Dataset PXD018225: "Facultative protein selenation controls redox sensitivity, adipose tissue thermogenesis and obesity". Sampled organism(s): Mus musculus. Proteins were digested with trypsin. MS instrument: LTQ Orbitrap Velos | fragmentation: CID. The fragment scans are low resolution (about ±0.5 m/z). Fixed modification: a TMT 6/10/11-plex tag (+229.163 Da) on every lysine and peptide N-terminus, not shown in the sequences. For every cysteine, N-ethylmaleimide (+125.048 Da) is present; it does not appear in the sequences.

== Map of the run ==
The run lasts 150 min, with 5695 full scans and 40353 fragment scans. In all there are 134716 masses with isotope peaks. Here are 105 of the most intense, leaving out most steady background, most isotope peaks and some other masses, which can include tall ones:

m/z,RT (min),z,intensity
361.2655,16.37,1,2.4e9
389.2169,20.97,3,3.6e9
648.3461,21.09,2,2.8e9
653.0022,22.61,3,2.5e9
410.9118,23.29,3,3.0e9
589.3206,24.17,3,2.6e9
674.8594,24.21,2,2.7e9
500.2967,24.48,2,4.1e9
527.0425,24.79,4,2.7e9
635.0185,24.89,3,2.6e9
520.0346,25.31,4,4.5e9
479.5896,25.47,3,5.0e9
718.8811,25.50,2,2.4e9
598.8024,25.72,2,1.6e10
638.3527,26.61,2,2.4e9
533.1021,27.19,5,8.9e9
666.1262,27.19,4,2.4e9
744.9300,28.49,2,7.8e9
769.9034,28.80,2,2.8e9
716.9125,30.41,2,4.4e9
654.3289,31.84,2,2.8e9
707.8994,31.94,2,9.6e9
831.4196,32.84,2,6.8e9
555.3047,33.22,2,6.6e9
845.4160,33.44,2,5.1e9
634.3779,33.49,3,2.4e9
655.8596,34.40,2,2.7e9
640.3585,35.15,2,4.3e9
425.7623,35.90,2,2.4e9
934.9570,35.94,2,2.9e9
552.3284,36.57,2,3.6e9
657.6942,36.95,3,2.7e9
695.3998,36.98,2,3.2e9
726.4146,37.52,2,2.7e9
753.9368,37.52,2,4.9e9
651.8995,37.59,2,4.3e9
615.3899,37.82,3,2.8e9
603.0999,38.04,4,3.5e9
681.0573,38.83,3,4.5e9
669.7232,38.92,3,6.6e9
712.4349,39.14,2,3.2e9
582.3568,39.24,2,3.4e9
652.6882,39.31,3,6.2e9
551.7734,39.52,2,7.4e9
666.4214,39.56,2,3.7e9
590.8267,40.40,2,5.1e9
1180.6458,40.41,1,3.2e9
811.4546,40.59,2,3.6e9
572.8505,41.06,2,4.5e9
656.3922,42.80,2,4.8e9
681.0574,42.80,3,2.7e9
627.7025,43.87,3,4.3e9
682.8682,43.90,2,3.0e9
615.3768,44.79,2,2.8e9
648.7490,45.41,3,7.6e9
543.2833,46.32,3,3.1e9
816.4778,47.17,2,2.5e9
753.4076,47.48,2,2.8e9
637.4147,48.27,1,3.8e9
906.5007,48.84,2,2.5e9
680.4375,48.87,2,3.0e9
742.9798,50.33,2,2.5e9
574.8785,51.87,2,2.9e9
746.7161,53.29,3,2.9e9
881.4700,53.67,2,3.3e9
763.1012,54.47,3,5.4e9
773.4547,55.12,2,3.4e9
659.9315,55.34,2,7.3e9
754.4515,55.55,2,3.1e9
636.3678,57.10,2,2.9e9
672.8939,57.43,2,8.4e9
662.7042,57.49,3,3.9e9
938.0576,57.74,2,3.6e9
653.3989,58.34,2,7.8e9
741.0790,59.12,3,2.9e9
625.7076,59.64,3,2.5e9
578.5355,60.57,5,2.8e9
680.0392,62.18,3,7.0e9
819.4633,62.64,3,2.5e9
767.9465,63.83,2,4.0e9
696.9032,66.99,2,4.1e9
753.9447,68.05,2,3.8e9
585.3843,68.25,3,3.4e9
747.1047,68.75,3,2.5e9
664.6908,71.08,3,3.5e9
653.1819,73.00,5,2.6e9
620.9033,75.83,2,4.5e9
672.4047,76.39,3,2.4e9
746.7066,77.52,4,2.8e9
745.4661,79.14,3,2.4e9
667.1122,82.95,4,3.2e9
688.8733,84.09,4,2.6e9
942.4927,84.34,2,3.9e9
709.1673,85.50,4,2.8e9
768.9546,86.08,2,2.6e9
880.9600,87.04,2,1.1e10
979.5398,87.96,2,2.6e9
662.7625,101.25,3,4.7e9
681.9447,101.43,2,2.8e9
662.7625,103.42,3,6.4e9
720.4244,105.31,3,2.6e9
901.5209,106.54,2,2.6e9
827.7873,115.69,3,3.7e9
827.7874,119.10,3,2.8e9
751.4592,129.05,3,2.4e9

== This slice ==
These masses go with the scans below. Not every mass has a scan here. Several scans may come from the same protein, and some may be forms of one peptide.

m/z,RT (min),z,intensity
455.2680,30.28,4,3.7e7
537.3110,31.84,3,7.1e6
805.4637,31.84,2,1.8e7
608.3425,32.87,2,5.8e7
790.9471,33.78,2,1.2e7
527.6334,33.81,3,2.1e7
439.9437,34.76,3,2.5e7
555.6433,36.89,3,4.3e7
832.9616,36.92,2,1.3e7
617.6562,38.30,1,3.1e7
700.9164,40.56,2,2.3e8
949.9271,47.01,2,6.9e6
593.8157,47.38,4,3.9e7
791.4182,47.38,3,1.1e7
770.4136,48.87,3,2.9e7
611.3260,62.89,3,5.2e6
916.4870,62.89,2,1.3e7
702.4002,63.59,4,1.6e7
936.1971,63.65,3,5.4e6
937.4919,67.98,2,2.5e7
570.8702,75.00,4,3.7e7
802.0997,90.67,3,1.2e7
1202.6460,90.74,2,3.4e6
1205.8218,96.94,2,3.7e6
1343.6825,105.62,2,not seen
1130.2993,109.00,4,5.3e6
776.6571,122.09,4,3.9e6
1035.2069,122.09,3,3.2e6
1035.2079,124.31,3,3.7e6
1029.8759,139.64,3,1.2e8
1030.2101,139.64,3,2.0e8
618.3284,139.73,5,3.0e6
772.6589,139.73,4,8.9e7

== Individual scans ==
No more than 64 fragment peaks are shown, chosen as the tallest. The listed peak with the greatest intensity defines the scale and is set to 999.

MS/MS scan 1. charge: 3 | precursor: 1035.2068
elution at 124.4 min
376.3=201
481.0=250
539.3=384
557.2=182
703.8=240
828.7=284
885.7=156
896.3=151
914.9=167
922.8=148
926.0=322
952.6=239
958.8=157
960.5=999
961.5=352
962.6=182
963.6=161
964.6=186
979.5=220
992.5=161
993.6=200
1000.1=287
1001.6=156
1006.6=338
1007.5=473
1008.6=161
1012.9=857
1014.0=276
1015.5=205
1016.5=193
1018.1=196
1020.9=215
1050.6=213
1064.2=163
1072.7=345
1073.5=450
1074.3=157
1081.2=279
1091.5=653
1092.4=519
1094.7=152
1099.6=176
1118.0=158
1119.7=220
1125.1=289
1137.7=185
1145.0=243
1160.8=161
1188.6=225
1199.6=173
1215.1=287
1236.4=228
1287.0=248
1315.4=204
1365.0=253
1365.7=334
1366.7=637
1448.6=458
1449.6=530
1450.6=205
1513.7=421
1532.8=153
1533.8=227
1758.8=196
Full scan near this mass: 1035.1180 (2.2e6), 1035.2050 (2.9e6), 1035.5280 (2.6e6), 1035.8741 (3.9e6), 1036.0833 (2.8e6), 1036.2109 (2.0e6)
Proposed peptides:
1) VYCENQPM[Oxidation]LPIGLSDIPGEAMVK - 90%
Identified fragments:
* 376.3 = y1
* 481.0 = y7 2+
* 828.7 = y14 2+
* 914.9 = b13 2+
* 958.8 = y16 2+ or b14 2+
* 960.5 = y7
* 961.5 = y7 isotope
* 1007.5 = y17 2+
* 1072.7 = b16 2+
* 1073.5 = y8
* 1074.3 = y8 isotope
* 1091.5 = b6
* 1092.4 = b6 isotope
* 1188.6 = y9
* 1315.4 = b21 2+
* 1365.0 = b22 2+
* 1448.6 = b9

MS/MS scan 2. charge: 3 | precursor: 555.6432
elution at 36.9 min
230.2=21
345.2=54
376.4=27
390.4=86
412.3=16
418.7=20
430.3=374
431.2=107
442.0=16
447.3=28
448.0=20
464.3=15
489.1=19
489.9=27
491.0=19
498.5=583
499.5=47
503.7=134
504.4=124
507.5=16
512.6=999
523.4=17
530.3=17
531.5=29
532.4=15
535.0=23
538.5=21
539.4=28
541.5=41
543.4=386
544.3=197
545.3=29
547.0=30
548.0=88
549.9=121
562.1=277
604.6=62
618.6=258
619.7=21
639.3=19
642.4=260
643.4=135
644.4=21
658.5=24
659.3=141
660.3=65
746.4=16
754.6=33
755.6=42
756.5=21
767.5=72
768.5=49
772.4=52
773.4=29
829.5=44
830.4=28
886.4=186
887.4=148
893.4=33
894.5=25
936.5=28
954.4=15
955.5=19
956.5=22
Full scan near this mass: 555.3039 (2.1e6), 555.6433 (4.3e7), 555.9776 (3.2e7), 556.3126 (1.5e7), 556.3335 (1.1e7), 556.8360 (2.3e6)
Proposed peptides:
1) WNELGGHVIPTGR - 99%
Identified fragments:
* 390.4 = y7 2+
* 430.3 = y4
* 431.2 = y4 isotope
* 447.3 = y9 2+
* 512.6 = b7 2+
* 530.3 = b2
* 543.4 = y5
* 549.9 = parent-H2O 3+
* 562.1 = b8 2+
* 618.6 = b9 2+
* 642.4 = y6
* 643.4 = y6 isotope
* 659.3 = b3
* 660.3 = b3 isotope
* 772.4 = b4
* 773.4 = b4 isotope
* 829.5 = b5
* 830.4 = b5 isotope
* 886.4 = b6
* 893.4 = y9

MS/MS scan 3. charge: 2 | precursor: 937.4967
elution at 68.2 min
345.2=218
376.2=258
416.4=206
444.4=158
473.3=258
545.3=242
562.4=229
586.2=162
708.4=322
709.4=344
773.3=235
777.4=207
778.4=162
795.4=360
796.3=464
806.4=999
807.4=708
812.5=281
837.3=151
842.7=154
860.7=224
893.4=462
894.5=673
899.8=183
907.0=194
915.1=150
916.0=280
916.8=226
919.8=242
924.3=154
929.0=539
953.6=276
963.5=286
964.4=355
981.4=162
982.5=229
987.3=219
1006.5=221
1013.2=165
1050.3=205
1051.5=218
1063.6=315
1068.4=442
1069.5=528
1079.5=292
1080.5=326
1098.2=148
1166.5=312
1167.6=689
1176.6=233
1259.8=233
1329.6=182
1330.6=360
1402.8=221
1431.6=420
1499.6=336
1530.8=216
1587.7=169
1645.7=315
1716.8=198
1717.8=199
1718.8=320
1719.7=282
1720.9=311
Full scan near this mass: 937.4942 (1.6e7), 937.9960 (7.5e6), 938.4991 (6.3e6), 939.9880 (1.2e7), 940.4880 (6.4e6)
Proposed peptides:
1) DVTYSWSPFGEK - 99%
Identified fragments:
* 345.2 = b1
* 376.2 = y1
* 416.4 = a2
* 545.3 = b3
* 562.4 = y3
* 708.4 = b4
* 709.4 = y4
* 777.4 = b5-H2O
* 795.4 = b5
* 806.4 = y5
* 893.4 = y6
* 963.5 = b6-H2O
* 981.4 = b6
* 1068.4 = b7
* 1079.5 = y7
* 1166.5 = y8
* 1329.6 = y9

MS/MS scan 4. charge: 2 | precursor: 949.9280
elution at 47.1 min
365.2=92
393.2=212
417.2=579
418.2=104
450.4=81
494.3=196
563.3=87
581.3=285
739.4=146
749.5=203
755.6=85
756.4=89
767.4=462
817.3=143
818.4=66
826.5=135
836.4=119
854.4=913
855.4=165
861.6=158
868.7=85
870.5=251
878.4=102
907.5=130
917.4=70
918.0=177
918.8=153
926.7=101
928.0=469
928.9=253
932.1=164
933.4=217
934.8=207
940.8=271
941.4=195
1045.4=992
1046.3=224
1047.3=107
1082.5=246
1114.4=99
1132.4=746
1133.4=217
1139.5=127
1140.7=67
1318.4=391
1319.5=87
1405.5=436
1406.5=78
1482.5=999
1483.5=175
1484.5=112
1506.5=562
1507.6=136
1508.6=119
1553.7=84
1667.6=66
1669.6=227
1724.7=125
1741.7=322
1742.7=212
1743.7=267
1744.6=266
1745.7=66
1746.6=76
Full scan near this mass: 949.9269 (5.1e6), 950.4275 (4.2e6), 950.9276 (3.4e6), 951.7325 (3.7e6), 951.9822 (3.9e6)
Proposed peptides:
1) YTSWSPMGCDANGR - 99%
Identified fragments:
* 365.2 = a1
* 393.2 = b1
* 417.2 = y4
* 418.2 = y4 isotope
* 494.3 = b2
* 563.3 = b3-H2O
* 581.3 = b3
* 739.4 = a4
* 749.5 = b4-H2O
* 767.4 = b4
* 817.3 = y7
* 818.4 = y7 isotope
* 826.5 = a5
* 836.4 = b5-H2O
* 854.4 = b5
* 855.4 = b5 isotope
* 933.4 = b6-H2O
* 940.8 = parent-H2O 2+
* 1045.4 = y9
* 1046.3 = y9 isotope
* 1082.5 = b7
* 1114.4 = y10-H2O
* 1132.4 = y10
* 1133.4 = y10 isotope
* 1139.5 = b8
* 1140.7 = b8 isotope
* 1318.4 = y11
* 1319.5 = y11 isotope
* 1405.5 = y12
* 1406.5 = y12 isotope
* 1482.5 = b10
* 1483.5 = b10 isotope
* 1506.5 = y13
* 1507.6 = y13 isotope
* 1553.7 = b11
* 1667.6 = b12
* 1724.7 = b13

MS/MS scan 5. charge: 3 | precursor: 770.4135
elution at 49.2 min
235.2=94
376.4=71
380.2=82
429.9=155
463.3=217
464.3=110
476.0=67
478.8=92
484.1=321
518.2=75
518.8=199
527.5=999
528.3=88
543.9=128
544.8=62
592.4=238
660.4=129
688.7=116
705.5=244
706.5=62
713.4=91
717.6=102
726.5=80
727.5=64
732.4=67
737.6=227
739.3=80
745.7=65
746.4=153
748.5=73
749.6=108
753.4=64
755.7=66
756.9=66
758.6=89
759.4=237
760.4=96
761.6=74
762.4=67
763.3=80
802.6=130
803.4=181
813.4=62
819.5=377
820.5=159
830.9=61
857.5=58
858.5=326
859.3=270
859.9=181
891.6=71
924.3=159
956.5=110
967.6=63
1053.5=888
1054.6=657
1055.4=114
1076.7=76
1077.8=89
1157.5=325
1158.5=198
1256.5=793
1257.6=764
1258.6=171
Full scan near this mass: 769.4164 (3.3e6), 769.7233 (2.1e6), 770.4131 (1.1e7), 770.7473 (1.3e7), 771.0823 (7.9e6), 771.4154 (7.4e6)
Proposed peptides:
1) MNGQVVCAVPHNLESK - 99%
Identified fragments:
* 376.4 = y1
* 380.2 = b5 2+
* 429.9 = b6 2+
* 463.3 = y2
* 478.8 = y6 2+ or y10-H2O 3+
* 527.5 = y7 2+
* 543.9 = b7 2+
* 592.4 = y3
* 660.4 = b4
* 705.5 = y4
* 706.5 = y4 isotope
* 717.6 = y10-H2O 2+
* 726.5 = y10 2+
* 759.4 = b5
* 760.4 = b5 isotope
* 803.4 = b12 2+
* 819.5 = y5
* 820.5 = y5 isotope
* 858.5 = b6
* 859.9 = b13 2+
* 924.3 = b14 2+
* 956.5 = y6
* 967.6 = b15 2+
* 1053.5 = y7
* 1054.6 = y7 isotope
* 1157.5 = b8
* 1158.5 = b8 isotope
* 1256.5 = b9
* 1257.6 = b9 isotope

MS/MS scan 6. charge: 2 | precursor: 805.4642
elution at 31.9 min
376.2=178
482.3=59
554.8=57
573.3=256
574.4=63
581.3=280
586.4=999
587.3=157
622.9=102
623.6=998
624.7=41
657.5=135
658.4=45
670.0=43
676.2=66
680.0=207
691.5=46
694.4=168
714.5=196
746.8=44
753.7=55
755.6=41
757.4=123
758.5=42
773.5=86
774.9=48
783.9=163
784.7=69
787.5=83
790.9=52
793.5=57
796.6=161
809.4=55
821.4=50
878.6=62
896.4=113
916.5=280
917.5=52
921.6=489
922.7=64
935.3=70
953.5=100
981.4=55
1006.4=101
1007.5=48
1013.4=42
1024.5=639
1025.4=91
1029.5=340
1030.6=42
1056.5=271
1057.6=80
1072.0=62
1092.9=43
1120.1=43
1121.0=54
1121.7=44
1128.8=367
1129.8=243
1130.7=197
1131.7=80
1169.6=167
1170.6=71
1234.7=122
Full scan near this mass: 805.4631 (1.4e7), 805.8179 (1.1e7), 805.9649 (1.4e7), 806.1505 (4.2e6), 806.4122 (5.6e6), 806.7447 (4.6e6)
Proposed peptides:
1) CHVTGTAPIK - 98%
Identified fragments:
* 376.2 = y1
* 586.4 = y3
* 587.3 = y3 isotope
* 657.5 = y4
* 658.4 = y4 isotope
* 694.4 = b3
* 796.6 = parent-H2O 2+
* 916.5 = y7
* 917.5 = y7 isotope
* 953.5 = b6
* 1006.4 = b7-H2O
* 1007.5 = b7-H2O isotope
* 1024.5 = b7
* 1025.4 = b7 isotope
* 1234.7 = b9

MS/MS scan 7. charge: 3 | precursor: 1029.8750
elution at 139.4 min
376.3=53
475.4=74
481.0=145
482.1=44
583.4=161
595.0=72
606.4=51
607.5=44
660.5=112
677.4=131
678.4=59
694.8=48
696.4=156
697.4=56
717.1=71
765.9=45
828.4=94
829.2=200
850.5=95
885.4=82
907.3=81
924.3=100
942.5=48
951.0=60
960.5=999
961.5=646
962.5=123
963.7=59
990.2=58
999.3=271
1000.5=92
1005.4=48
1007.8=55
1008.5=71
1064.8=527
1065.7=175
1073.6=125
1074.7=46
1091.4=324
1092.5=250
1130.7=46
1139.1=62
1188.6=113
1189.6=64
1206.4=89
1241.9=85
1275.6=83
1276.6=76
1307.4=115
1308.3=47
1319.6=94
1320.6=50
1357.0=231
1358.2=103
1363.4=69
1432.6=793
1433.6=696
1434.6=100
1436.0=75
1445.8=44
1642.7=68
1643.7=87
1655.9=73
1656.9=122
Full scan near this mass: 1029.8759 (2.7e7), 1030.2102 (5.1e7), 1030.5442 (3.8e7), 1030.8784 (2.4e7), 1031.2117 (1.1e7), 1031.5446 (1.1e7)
Compared with scan 1, the neutral mass is about 16.00 Da lighter. Recurring here: that scan's b6, y1, y7, y7 2+, y8, y9 and y14 2+. Moved by the same mass, divided by the ion's charge: scan 1's b9 to 1432.6, b13 2+ to 907.3, b16 2+ to 1064.8, b21 2+ to 1307.4, b22 2+ to 1357.0.
Proposed peptides:
1) VYCENQPMLPIGLSDIPGEAMVK - 99%
Identified fragments:
* 376.3 = y1
* 481.0 = y7 2+
* 606.4 = y3
* 660.5 = b8 2+ or y4-NH3
* 677.4 = y4
* 678.4 = y4 isotope
* 694.8 = y11 2+
* 828.4 = y14 2+
* 850.5 = b12 2+
* 885.4 = y15 2+
* 907.3 = b13 2+
* 942.5 = y7-H2O
* 960.5 = y7
* 961.5 = y7 isotope
* 999.3 = y17 2+ or b15-H2O 2+
* 1064.8 = b16 2+
* 1073.6 = y8
* 1074.7 = y8 isotope
* 1091.4 = b6
* 1092.5 = b6 isotope
* 1188.6 = y9
* 1189.6 = y9 isotope
* 1206.4 = b19 2+
* 1241.9 = b20 2+
* 1275.6 = y10
* 1276.6 = y10 isotope
* 1307.4 = b21 2+
* 1319.6 = b8
* 1320.6 = b8 isotope
* 1357.0 = b22 2+
* 1432.6 = b9
* 1433.6 = b9 isotope
* 1445.8 = y12
* 1642.7 = b11
* 1655.9 = y14

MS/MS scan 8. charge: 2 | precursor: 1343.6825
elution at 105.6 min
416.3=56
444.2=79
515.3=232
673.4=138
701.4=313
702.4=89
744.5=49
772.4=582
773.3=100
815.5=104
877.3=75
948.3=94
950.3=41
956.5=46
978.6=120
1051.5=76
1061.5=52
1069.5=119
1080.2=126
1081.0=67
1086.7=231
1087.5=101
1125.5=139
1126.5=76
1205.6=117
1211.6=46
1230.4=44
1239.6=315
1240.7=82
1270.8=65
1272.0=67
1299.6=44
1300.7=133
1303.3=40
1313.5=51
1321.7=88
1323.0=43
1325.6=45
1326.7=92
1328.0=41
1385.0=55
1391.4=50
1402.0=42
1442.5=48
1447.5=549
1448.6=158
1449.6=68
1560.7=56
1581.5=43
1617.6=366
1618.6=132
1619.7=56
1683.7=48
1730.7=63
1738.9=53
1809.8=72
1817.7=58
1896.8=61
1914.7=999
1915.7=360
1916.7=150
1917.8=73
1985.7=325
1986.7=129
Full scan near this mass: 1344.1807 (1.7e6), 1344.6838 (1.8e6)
Proposed peptides:
1) DVAWAPSIGLPTSTIASCSQDGR - 99%
Identified fragments:
* 416.3 = a2
* 444.2 = b2
* 515.3 = b3
* 673.4 = a4
* 701.4 = b4
* 702.4 = b4 isotope
* 744.5 = a5
* 772.4 = b5
* 773.3 = b5 isotope
* 877.3 = y7
* 948.3 = y8
* 956.5 = b7
* 1051.5 = b8-H2O
* 1061.5 = y9
* 1069.5 = b8
* 1086.7 = y20 2+
* 1126.5 = b9
* 1211.6 = a10
* 1239.6 = b10
* 1240.7 = b10 isotope
* 1447.5 = y13
* 1448.6 = y13 isotope
* 1560.7 = y14
* 1617.6 = y15
* 1618.6 = y15 isotope
* 1730.7 = y16
* 1738.9 = b15
* 1809.8 = b16
* 1817.7 = y17
* 1896.8 = y18-H2O
* 1914.7 = y18
* 1915.7 = y18 isotope
* 1985.7 = y19
* 1986.7 = y19 isotope

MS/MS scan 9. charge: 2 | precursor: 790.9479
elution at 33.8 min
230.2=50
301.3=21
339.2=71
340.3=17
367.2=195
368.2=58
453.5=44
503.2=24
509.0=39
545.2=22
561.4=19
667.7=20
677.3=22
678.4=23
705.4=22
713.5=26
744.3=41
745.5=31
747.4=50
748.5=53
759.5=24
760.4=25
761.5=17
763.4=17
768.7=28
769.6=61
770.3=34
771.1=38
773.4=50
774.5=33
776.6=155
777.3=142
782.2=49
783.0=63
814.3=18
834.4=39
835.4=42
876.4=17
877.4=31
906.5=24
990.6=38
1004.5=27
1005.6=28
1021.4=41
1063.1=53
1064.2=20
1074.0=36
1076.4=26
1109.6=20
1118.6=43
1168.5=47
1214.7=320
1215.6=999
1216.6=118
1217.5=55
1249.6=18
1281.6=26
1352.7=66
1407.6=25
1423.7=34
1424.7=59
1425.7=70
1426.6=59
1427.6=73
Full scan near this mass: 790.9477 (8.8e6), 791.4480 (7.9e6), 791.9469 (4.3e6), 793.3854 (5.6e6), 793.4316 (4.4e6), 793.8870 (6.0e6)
Proposed peptides:
1) HPQLEAVLMGTR - 90%
Identified fragments:
* 339.2 = a1
* 367.2 = b1
* 368.2 = b1 isotope
* 677.3 = a4
* 705.4 = b4
* 747.4 = y7
* 834.4 = b5
* 1004.5 = b7
* 1214.7 = y11

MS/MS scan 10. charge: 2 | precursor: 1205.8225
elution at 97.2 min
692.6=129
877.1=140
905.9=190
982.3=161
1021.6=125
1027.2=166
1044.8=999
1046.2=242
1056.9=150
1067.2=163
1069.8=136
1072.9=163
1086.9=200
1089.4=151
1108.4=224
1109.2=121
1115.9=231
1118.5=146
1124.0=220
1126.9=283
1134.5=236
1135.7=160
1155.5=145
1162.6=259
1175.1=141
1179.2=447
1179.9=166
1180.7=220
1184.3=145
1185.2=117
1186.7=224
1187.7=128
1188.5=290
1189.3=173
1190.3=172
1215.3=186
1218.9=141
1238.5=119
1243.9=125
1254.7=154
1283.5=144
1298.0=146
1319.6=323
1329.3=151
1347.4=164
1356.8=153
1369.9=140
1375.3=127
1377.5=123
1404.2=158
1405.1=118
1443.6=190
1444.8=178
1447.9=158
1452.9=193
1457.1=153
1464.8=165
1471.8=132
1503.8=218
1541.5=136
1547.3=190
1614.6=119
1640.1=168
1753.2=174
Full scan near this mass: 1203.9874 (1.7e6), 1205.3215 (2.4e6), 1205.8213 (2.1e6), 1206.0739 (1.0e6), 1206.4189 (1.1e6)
Proposed peptides: not identified

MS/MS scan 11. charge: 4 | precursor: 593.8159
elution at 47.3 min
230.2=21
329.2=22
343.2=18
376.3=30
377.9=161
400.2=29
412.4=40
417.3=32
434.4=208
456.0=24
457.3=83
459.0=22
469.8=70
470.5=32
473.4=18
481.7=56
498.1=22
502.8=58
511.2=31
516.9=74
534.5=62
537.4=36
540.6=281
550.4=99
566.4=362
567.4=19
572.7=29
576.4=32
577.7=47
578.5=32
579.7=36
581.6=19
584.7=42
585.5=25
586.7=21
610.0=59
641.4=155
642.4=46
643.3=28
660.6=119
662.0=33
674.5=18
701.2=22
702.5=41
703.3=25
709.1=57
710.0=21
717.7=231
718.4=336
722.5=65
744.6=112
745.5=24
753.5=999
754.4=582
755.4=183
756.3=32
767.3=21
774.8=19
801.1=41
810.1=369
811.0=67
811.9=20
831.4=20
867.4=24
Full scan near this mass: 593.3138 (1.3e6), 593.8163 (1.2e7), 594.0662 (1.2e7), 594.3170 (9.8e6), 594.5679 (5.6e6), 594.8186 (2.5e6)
Proposed peptides:
1) LSPGGLLADTWAHQEGTHPR - 99%
Identified fragments:
* 343.2 = b1
* 377.9 = b6 2+
* 434.4 = b7 2+
* 540.6 = y14 3+
* 550.4 = y5-NH3
* 566.4 = b4-H2O
* 641.4 = b5
* 642.4 = b5 isotope
* 660.6 = y11 2+
* 717.7 = y12 2+
* 744.6 = y13-H2O 2+
* 753.5 = y13 2+
* 810.1 = y14 2+
* 867.4 = b7

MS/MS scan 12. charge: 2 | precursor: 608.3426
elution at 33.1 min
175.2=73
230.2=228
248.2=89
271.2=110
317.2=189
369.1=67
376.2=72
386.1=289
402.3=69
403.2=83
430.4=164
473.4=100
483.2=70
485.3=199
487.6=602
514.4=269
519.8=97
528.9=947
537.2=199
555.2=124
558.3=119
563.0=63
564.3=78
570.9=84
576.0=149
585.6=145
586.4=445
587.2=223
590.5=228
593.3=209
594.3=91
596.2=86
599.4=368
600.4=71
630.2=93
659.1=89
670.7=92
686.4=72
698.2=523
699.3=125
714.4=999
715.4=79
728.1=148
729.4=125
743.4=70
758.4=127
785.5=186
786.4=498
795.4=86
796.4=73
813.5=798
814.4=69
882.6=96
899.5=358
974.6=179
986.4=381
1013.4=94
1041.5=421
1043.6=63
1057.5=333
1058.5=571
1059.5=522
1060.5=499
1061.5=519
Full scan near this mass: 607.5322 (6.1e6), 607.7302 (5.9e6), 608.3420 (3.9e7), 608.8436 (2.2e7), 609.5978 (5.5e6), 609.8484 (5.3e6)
Proposed peptides:
1) SLGVQVCR - 99%
Identified fragments:
* 175.2 = y1
* 317.2 = b1
* 386.1 = y2-NH3
* 402.3 = a2
* 403.2 = y2
* 430.4 = b2
* 485.3 = y3-NH3
* 586.4 = b4
* 587.2 = b4 isotope
* 599.4 = parent-H2O 2+
* 630.2 = y4
* 686.4 = a5
* 714.4 = b5
* 715.4 = b5 isotope
* 729.4 = y5
* 785.5 = a6
* 786.4 = y6
* 813.5 = b6
* 814.4 = b6 isotope
* 899.5 = y7
* 1041.5 = b7

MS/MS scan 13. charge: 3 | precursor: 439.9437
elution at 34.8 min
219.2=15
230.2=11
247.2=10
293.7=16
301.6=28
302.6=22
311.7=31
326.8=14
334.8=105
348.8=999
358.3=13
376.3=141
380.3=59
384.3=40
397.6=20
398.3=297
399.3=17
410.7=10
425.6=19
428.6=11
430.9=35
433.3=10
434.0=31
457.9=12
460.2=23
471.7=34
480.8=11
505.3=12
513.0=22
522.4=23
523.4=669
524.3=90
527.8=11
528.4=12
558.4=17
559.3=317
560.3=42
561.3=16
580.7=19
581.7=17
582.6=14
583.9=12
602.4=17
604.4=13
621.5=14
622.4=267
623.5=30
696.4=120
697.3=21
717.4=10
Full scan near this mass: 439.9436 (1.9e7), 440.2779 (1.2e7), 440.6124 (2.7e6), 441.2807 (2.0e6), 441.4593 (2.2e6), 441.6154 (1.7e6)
Proposed peptides:
1) VMVHVFK - 99%
Identified fragments:
* 311.7 = y3 2+
* 348.8 = b4 2+
* 376.3 = y1
* 380.3 = y4 2+
* 398.3 = b5 2+
* 460.2 = b2
* 471.7 = b6 2+
* 523.4 = y2
* 524.3 = y2 isotope
* 559.3 = b3
* 560.3 = b3 isotope
* 622.4 = y3
* 623.5 = y3 isotope
* 696.4 = b4
* 697.3 = b4 isotope

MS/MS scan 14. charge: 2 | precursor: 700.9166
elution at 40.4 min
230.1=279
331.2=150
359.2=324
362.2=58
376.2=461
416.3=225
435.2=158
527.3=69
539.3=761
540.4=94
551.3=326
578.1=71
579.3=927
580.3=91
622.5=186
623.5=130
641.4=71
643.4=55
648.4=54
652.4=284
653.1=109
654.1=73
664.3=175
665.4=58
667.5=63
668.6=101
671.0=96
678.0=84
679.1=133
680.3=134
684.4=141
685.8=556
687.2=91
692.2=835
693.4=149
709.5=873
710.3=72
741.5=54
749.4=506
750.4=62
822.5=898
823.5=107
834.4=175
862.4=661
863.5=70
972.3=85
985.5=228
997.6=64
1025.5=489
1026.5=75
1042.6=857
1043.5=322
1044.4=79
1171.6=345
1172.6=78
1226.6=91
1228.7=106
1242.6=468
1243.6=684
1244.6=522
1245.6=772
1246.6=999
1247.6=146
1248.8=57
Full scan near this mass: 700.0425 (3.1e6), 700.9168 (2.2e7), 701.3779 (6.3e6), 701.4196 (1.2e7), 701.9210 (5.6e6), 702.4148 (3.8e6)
Proposed peptides:
1) EGYLGLYK - 99%
Identified fragments:
* 331.2 = a1
* 359.2 = b1
* 376.2 = y1
* 416.3 = b2
* 539.3 = y2
* 540.4 = y2 isotope
* 551.3 = a3
* 579.3 = b3
* 580.3 = b3 isotope
* 652.4 = y3
* 664.3 = a4
* 692.2 = parent-H2O 2+
* 709.5 = y4
* 710.3 = y4 isotope
* 749.4 = b5
* 750.4 = b5 isotope
* 822.5 = y5
* 823.5 = y5 isotope
* 834.4 = a6
* 862.4 = b6
* 863.5 = b6 isotope
* 985.5 = y6
* 997.6 = a7
* 1025.5 = b7
* 1026.5 = b7 isotope
* 1042.6 = y7
* 1043.5 = y7 isotope

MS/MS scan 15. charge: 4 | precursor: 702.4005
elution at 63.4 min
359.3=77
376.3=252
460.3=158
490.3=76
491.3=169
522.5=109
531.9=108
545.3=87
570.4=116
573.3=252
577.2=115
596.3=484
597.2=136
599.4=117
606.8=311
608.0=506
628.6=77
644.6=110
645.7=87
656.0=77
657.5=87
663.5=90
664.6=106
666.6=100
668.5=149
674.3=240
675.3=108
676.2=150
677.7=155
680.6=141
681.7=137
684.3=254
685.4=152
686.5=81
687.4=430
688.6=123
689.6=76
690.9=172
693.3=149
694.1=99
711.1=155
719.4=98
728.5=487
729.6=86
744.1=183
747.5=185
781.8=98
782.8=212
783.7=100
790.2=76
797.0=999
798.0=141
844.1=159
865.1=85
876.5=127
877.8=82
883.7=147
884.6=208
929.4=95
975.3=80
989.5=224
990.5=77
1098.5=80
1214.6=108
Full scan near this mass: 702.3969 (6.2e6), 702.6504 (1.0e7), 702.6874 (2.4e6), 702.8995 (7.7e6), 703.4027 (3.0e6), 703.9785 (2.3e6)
Proposed peptides:
1) QALGELQEKHPQLEAVLMGTR - 99%
Identified fragments:
* 577.2 = y5
* 599.4 = b4
* 606.8 = b12 3+
* 608.0 = y11 2+
* 656.0 = y15 3+
* 676.2 = y6 or y12 2+
* 687.4 = b14 3+
* 728.5 = b5 or b9 2+
* 747.5 = y7
* 797.0 = b10 2+
* 876.5 = y8
* 989.5 = y9
* 990.5 = y9 isotope
* 1098.5 = b8
* 1214.6 = y11

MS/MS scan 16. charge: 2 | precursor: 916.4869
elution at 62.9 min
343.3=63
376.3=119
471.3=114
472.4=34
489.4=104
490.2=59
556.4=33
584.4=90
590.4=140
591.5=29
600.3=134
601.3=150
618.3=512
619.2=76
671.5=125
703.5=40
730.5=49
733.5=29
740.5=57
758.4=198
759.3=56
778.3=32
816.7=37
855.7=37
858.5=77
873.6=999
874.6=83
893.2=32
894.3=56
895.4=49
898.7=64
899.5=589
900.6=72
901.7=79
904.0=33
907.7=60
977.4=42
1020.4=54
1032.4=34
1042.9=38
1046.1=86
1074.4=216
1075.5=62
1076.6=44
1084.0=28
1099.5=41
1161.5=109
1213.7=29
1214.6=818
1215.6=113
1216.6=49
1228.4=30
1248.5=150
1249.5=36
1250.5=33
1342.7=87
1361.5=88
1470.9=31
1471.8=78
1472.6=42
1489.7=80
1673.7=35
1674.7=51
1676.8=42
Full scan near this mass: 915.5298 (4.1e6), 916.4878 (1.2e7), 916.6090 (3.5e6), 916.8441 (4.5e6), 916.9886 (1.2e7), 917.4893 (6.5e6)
Proposed peptides:
1) LQISSPPFDQPMSR - 99%
Identified fragments:
* 343.3 = b1
* 376.3 = y3-NH3
* 471.3 = b2
* 472.4 = b2 isotope
* 489.4 = y8 2+
* 490.2 = y4
* 556.4 = a3
* 584.4 = b3
* 600.3 = y5-H2O
* 601.3 = y5-NH3
* 618.3 = y5
* 619.2 = y5 isotope
* 671.5 = b4
* 730.5 = a5
* 740.5 = b5-H2O
* 758.4 = b5
* 759.3 = b5 isotope
* 977.4 = y8
* 1074.4 = y9
* 1075.5 = y9 isotope
* 1099.5 = b8
* 1161.5 = y10
* 1214.6 = b9
* 1215.6 = b9 isotope
* 1248.5 = y11
* 1249.5 = y11 isotope
* 1342.7 = b10
* 1361.5 = y12
* 1471.8 = y13-H2O
* 1489.7 = y13

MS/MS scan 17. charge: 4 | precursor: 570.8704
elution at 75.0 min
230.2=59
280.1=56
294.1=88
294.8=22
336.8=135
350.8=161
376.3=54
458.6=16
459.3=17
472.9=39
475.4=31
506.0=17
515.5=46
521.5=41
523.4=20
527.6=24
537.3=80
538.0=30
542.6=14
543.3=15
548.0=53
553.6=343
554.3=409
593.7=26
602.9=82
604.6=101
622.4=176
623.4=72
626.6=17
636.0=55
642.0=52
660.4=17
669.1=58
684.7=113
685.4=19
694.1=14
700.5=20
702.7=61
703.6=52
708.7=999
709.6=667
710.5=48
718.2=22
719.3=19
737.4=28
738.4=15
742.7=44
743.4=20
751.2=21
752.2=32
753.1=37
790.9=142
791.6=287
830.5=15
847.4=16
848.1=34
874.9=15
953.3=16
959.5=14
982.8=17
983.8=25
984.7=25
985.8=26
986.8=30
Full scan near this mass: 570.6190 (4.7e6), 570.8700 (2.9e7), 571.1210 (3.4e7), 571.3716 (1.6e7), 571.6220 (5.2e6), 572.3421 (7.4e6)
Proposed peptides:
1) KLPFEIKDFVK - 99%
Identified fragments:
* 294.1 = b1 2+
* 350.8 = b2 2+
* 376.3 = y1
* 472.9 = b4 2+
* 475.4 = y2
* 537.3 = b5 2+
* 553.6 = b8 3+
* 602.9 = b9 3+
* 604.6 = y6 2+
* 622.4 = y3
* 623.4 = y3 isotope
* 669.1 = y7 2+
* 737.4 = y4
* 738.4 = y4 isotope
* 742.7 = y8 2+
* 790.9 = y9 2+

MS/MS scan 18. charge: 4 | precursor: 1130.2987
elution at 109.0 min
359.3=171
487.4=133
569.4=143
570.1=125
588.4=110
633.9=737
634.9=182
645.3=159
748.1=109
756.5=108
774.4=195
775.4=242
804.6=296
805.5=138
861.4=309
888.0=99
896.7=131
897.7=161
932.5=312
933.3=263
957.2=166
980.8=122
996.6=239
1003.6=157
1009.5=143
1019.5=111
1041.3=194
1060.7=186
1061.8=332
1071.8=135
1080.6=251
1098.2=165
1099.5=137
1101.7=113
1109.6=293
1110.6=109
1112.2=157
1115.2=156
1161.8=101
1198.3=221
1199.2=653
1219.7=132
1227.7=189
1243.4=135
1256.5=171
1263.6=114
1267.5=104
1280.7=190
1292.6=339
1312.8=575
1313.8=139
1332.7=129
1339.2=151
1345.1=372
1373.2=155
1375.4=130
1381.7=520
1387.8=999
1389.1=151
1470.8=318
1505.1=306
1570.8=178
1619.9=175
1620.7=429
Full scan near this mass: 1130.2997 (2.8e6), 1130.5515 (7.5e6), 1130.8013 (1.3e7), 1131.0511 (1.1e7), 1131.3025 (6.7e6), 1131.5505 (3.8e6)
Proposed peptides:
1) RMYTDIQEPMLNAAQEQFGGNPFASLVSSSSSAEGTQPSR - 90%
Identified fragments:
* 359.3 = y3
* 487.4 = y4
* 569.4 = b7 2+
* 588.4 = y5
* 633.9 = b8 2+
* 645.3 = y6
* 748.1 = b10 2+
* 756.5 = y7-H2O
* 774.4 = y7
* 804.6 = b11 2+
* 861.4 = b12 2+
* 932.5 = y9
* 1009.5 = b6
* 1019.5 = y10
* 1263.6 = y13-NH3
* 1280.7 = y13
* 1312.8 = b21 2+
* 1619.9 = b27 2+

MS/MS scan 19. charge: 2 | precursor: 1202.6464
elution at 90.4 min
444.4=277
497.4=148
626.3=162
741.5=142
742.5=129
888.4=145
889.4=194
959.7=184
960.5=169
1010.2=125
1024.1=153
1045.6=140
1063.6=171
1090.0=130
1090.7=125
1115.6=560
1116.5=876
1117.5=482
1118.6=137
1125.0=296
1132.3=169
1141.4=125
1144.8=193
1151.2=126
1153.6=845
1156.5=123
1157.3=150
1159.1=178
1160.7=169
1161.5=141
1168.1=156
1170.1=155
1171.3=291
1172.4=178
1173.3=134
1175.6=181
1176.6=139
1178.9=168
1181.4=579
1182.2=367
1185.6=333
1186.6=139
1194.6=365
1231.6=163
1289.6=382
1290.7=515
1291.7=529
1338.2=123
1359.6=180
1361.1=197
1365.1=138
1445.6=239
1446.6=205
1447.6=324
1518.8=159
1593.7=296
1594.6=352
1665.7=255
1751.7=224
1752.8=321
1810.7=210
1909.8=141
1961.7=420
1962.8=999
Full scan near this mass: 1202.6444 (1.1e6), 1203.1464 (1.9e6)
Proposed peptides:
1) LTPISAFSQDNIYEVQPPR - 90%
Identified fragments:
* 444.4 = b2
* 497.4 = y4
* 626.3 = a4
* 741.5 = b5
* 888.4 = y7
* 959.7 = b7
* 1115.6 = y9
* 1156.5 = b9-H2O
* 1194.6 = parent-NH3 2+
* 1289.6 = b10
* 1445.6 = y12
* 1446.6 = y12 isotope

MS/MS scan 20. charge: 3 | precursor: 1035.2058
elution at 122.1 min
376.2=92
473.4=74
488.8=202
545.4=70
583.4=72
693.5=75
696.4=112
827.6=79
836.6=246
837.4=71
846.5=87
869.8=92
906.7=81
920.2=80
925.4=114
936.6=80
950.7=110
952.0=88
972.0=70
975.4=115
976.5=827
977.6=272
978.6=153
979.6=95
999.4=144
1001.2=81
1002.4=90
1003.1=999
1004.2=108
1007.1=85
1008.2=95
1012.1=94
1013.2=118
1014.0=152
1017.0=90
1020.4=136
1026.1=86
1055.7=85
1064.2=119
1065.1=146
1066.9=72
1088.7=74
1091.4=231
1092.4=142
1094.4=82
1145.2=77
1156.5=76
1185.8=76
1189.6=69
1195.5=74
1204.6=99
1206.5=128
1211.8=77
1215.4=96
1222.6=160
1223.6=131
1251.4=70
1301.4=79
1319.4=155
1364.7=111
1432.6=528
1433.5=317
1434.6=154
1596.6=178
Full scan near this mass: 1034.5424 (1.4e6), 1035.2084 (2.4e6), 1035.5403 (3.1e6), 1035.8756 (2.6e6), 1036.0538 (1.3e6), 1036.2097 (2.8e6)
Same precursor as scan 1, but 2 min earlier. A modification may sit on another residue here, which would move the fragments between the two sites. Shared peaks include scan 1's b6, b22 2+, y1 and y17 2+.
Proposed peptides:
1) VYCENQPMLPIGLSDIPGEAM[Oxidation]VK - 90%
Identified fragments:
* 376.2 = y1
* 488.8 = y7 2+
* 545.4 = y8 2+
* 693.5 = y4
* 827.6 = y14-H2O 2+
* 836.6 = y14 2+
* 950.7 = b14 2+
* 976.5 = y7
* 977.6 = y7 isotope
* 1007.1 = y17 2+
* 1008.2 = b15 2+
* 1055.7 = b16-H2O 2+
* 1091.4 = b6
* 1092.4 = b6 isotope
* 1204.6 = y9
* 1206.5 = b19 2+
* 1301.4 = b8-H2O
* 1319.4 = b8
* 1364.7 = b22 2+
* 1432.6 = b9
* 1433.5 = b9 isotope

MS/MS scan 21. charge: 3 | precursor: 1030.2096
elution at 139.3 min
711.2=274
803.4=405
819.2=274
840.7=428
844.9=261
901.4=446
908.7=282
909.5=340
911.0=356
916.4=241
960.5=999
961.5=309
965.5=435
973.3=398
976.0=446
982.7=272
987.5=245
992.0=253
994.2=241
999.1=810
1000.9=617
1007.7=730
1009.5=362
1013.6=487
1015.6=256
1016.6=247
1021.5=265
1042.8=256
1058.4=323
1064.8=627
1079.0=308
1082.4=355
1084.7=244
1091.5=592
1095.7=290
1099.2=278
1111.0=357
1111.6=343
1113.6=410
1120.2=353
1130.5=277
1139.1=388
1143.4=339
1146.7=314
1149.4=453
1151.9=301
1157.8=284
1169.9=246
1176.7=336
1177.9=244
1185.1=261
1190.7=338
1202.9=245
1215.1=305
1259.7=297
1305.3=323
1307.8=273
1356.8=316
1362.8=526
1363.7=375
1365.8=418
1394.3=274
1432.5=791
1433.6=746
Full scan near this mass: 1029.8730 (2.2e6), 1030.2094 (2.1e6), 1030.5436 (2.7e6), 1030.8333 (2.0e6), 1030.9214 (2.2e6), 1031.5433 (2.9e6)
Proposed peptides:
1) VYCENQPMLPIGLSDIPGEAMVK at M+1 - 45%
2) DRAPFVFTSDMAYVINGGDKPSSR - 5%
Another sequence also explains some of the peaks.
Identified fragments for the first candidate:
* 960.5 = y7
* 961.5 = y7 isotope
* 999.1 = y17 2+ or b15-H2O 2+
* 1064.8 = b16 2+
* 1091.5 = b6
* 1120.2 = y19 2+
* 1356.8 = b22 2+
* 1432.5 = b9
* 1433.6 = b9 isotope

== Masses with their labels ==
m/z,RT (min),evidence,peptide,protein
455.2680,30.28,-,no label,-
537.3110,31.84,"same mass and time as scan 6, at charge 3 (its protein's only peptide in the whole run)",CHVTGTAPIK,Ttn (rests on one peptide)
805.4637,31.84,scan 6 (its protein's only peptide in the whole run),CHVTGTAPIK,Ttn (rests on one peptide)
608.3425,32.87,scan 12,SLGVQVCR,Flad1
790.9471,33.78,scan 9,HPQLEAVLMGTR,Flad1
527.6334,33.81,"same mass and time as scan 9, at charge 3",HPQLEAVLMGTR,Flad1
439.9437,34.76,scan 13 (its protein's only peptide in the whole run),VMVHVFK,Mcl1 (rests on one peptide)
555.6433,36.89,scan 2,WNELGGHVIPTGR,Fig4
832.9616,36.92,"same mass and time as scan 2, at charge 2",WNELGGHVIPTGR,Fig4
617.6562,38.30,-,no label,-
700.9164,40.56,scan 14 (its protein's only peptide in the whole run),EGYLGLYK,Slc25a16 (rests on one peptide)
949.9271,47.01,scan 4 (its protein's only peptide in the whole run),YTSWSPMGCDANGR,Gtf3c4 (rests on one peptide)
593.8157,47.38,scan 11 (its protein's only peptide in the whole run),LSPGGLLADTWAHQEGTHPR,Tbk1 (rests on one peptide)
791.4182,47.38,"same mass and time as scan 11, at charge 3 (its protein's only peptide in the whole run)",LSPGGLLADTWAHQEGTHPR,Tbk1 (rests on one peptide)
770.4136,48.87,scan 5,MNGQVVCAVPHNLESK,Csde1
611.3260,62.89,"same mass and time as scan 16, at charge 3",LQISSPPFDQPMSR,Cdk17
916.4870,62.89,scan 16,LQISSPPFDQPMSR,Cdk17
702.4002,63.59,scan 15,QALGELQEKHPQLEAVLMGTR,Flad1
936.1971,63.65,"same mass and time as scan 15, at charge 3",QALGELQEKHPQLEAVLMGTR,Flad1
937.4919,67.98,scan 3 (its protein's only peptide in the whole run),DVTYSWSPFGEK,Cd84 (rests on one peptide)
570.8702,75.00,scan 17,KLPFEIKDFVK,Dars2
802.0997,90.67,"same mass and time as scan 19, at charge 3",LTPISAFSQDNIYEVQPPR,Fig4
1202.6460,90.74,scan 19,LTPISAFSQDNIYEVQPPR,Fig4
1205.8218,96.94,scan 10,no label,-
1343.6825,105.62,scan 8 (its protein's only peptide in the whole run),DVAWAPSIGLPTSTIASCSQDGR,Sec13 (rests on one peptide)
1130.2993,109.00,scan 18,RMYTDIQEPMLNAAQEQFGGNPFASLVSSSSSAEGTQPSR,Ubqln1
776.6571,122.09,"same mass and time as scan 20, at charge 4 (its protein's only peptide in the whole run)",VYCENQPMLPIGLSDIPGEAM[Oxidation]VK,Csnk2b (rests on one peptide)
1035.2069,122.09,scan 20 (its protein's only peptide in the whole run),VYCENQPMLPIGLSDIPGEAM[Oxidation]VK,Csnk2b (rests on one peptide)
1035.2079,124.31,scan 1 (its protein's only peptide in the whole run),VYCENQPM[Oxidation]LPIGLSDIPGEAMVK,Csnk2b (rests on one peptide)
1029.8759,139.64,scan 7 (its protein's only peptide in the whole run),VYCENQPMLPIGLSDIPGEAMVK,Csnk2b (rests on one peptide)
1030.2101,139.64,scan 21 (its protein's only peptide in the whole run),VYCENQPMLPIGLSDIPGEAMVK at M+1 (only a guess),"Csnk2b, if the peptide is right (rests on one peptide)"
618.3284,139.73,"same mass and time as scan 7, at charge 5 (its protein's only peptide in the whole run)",VYCENQPMLPIGLSDIPGEAMVK,Csnk2b (rests on one peptide)
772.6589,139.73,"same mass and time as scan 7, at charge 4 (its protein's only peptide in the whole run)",VYCENQPMLPIGLSDIPGEAMVK,Csnk2b (rests on one peptide)

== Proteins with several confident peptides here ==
- Scans 2 and 19: 2 peptides of Polyphosphoinositide phosphatase (Fig4, Q91WF7). These scans cover residues 464-476 and 849-867 of its 907 residues.
- Scans 9, 12 and 15: 3 peptides of FAD synthase (Flad1, Q8R123). These scans cover residues 46-53 and 374-394 of its 492 residues.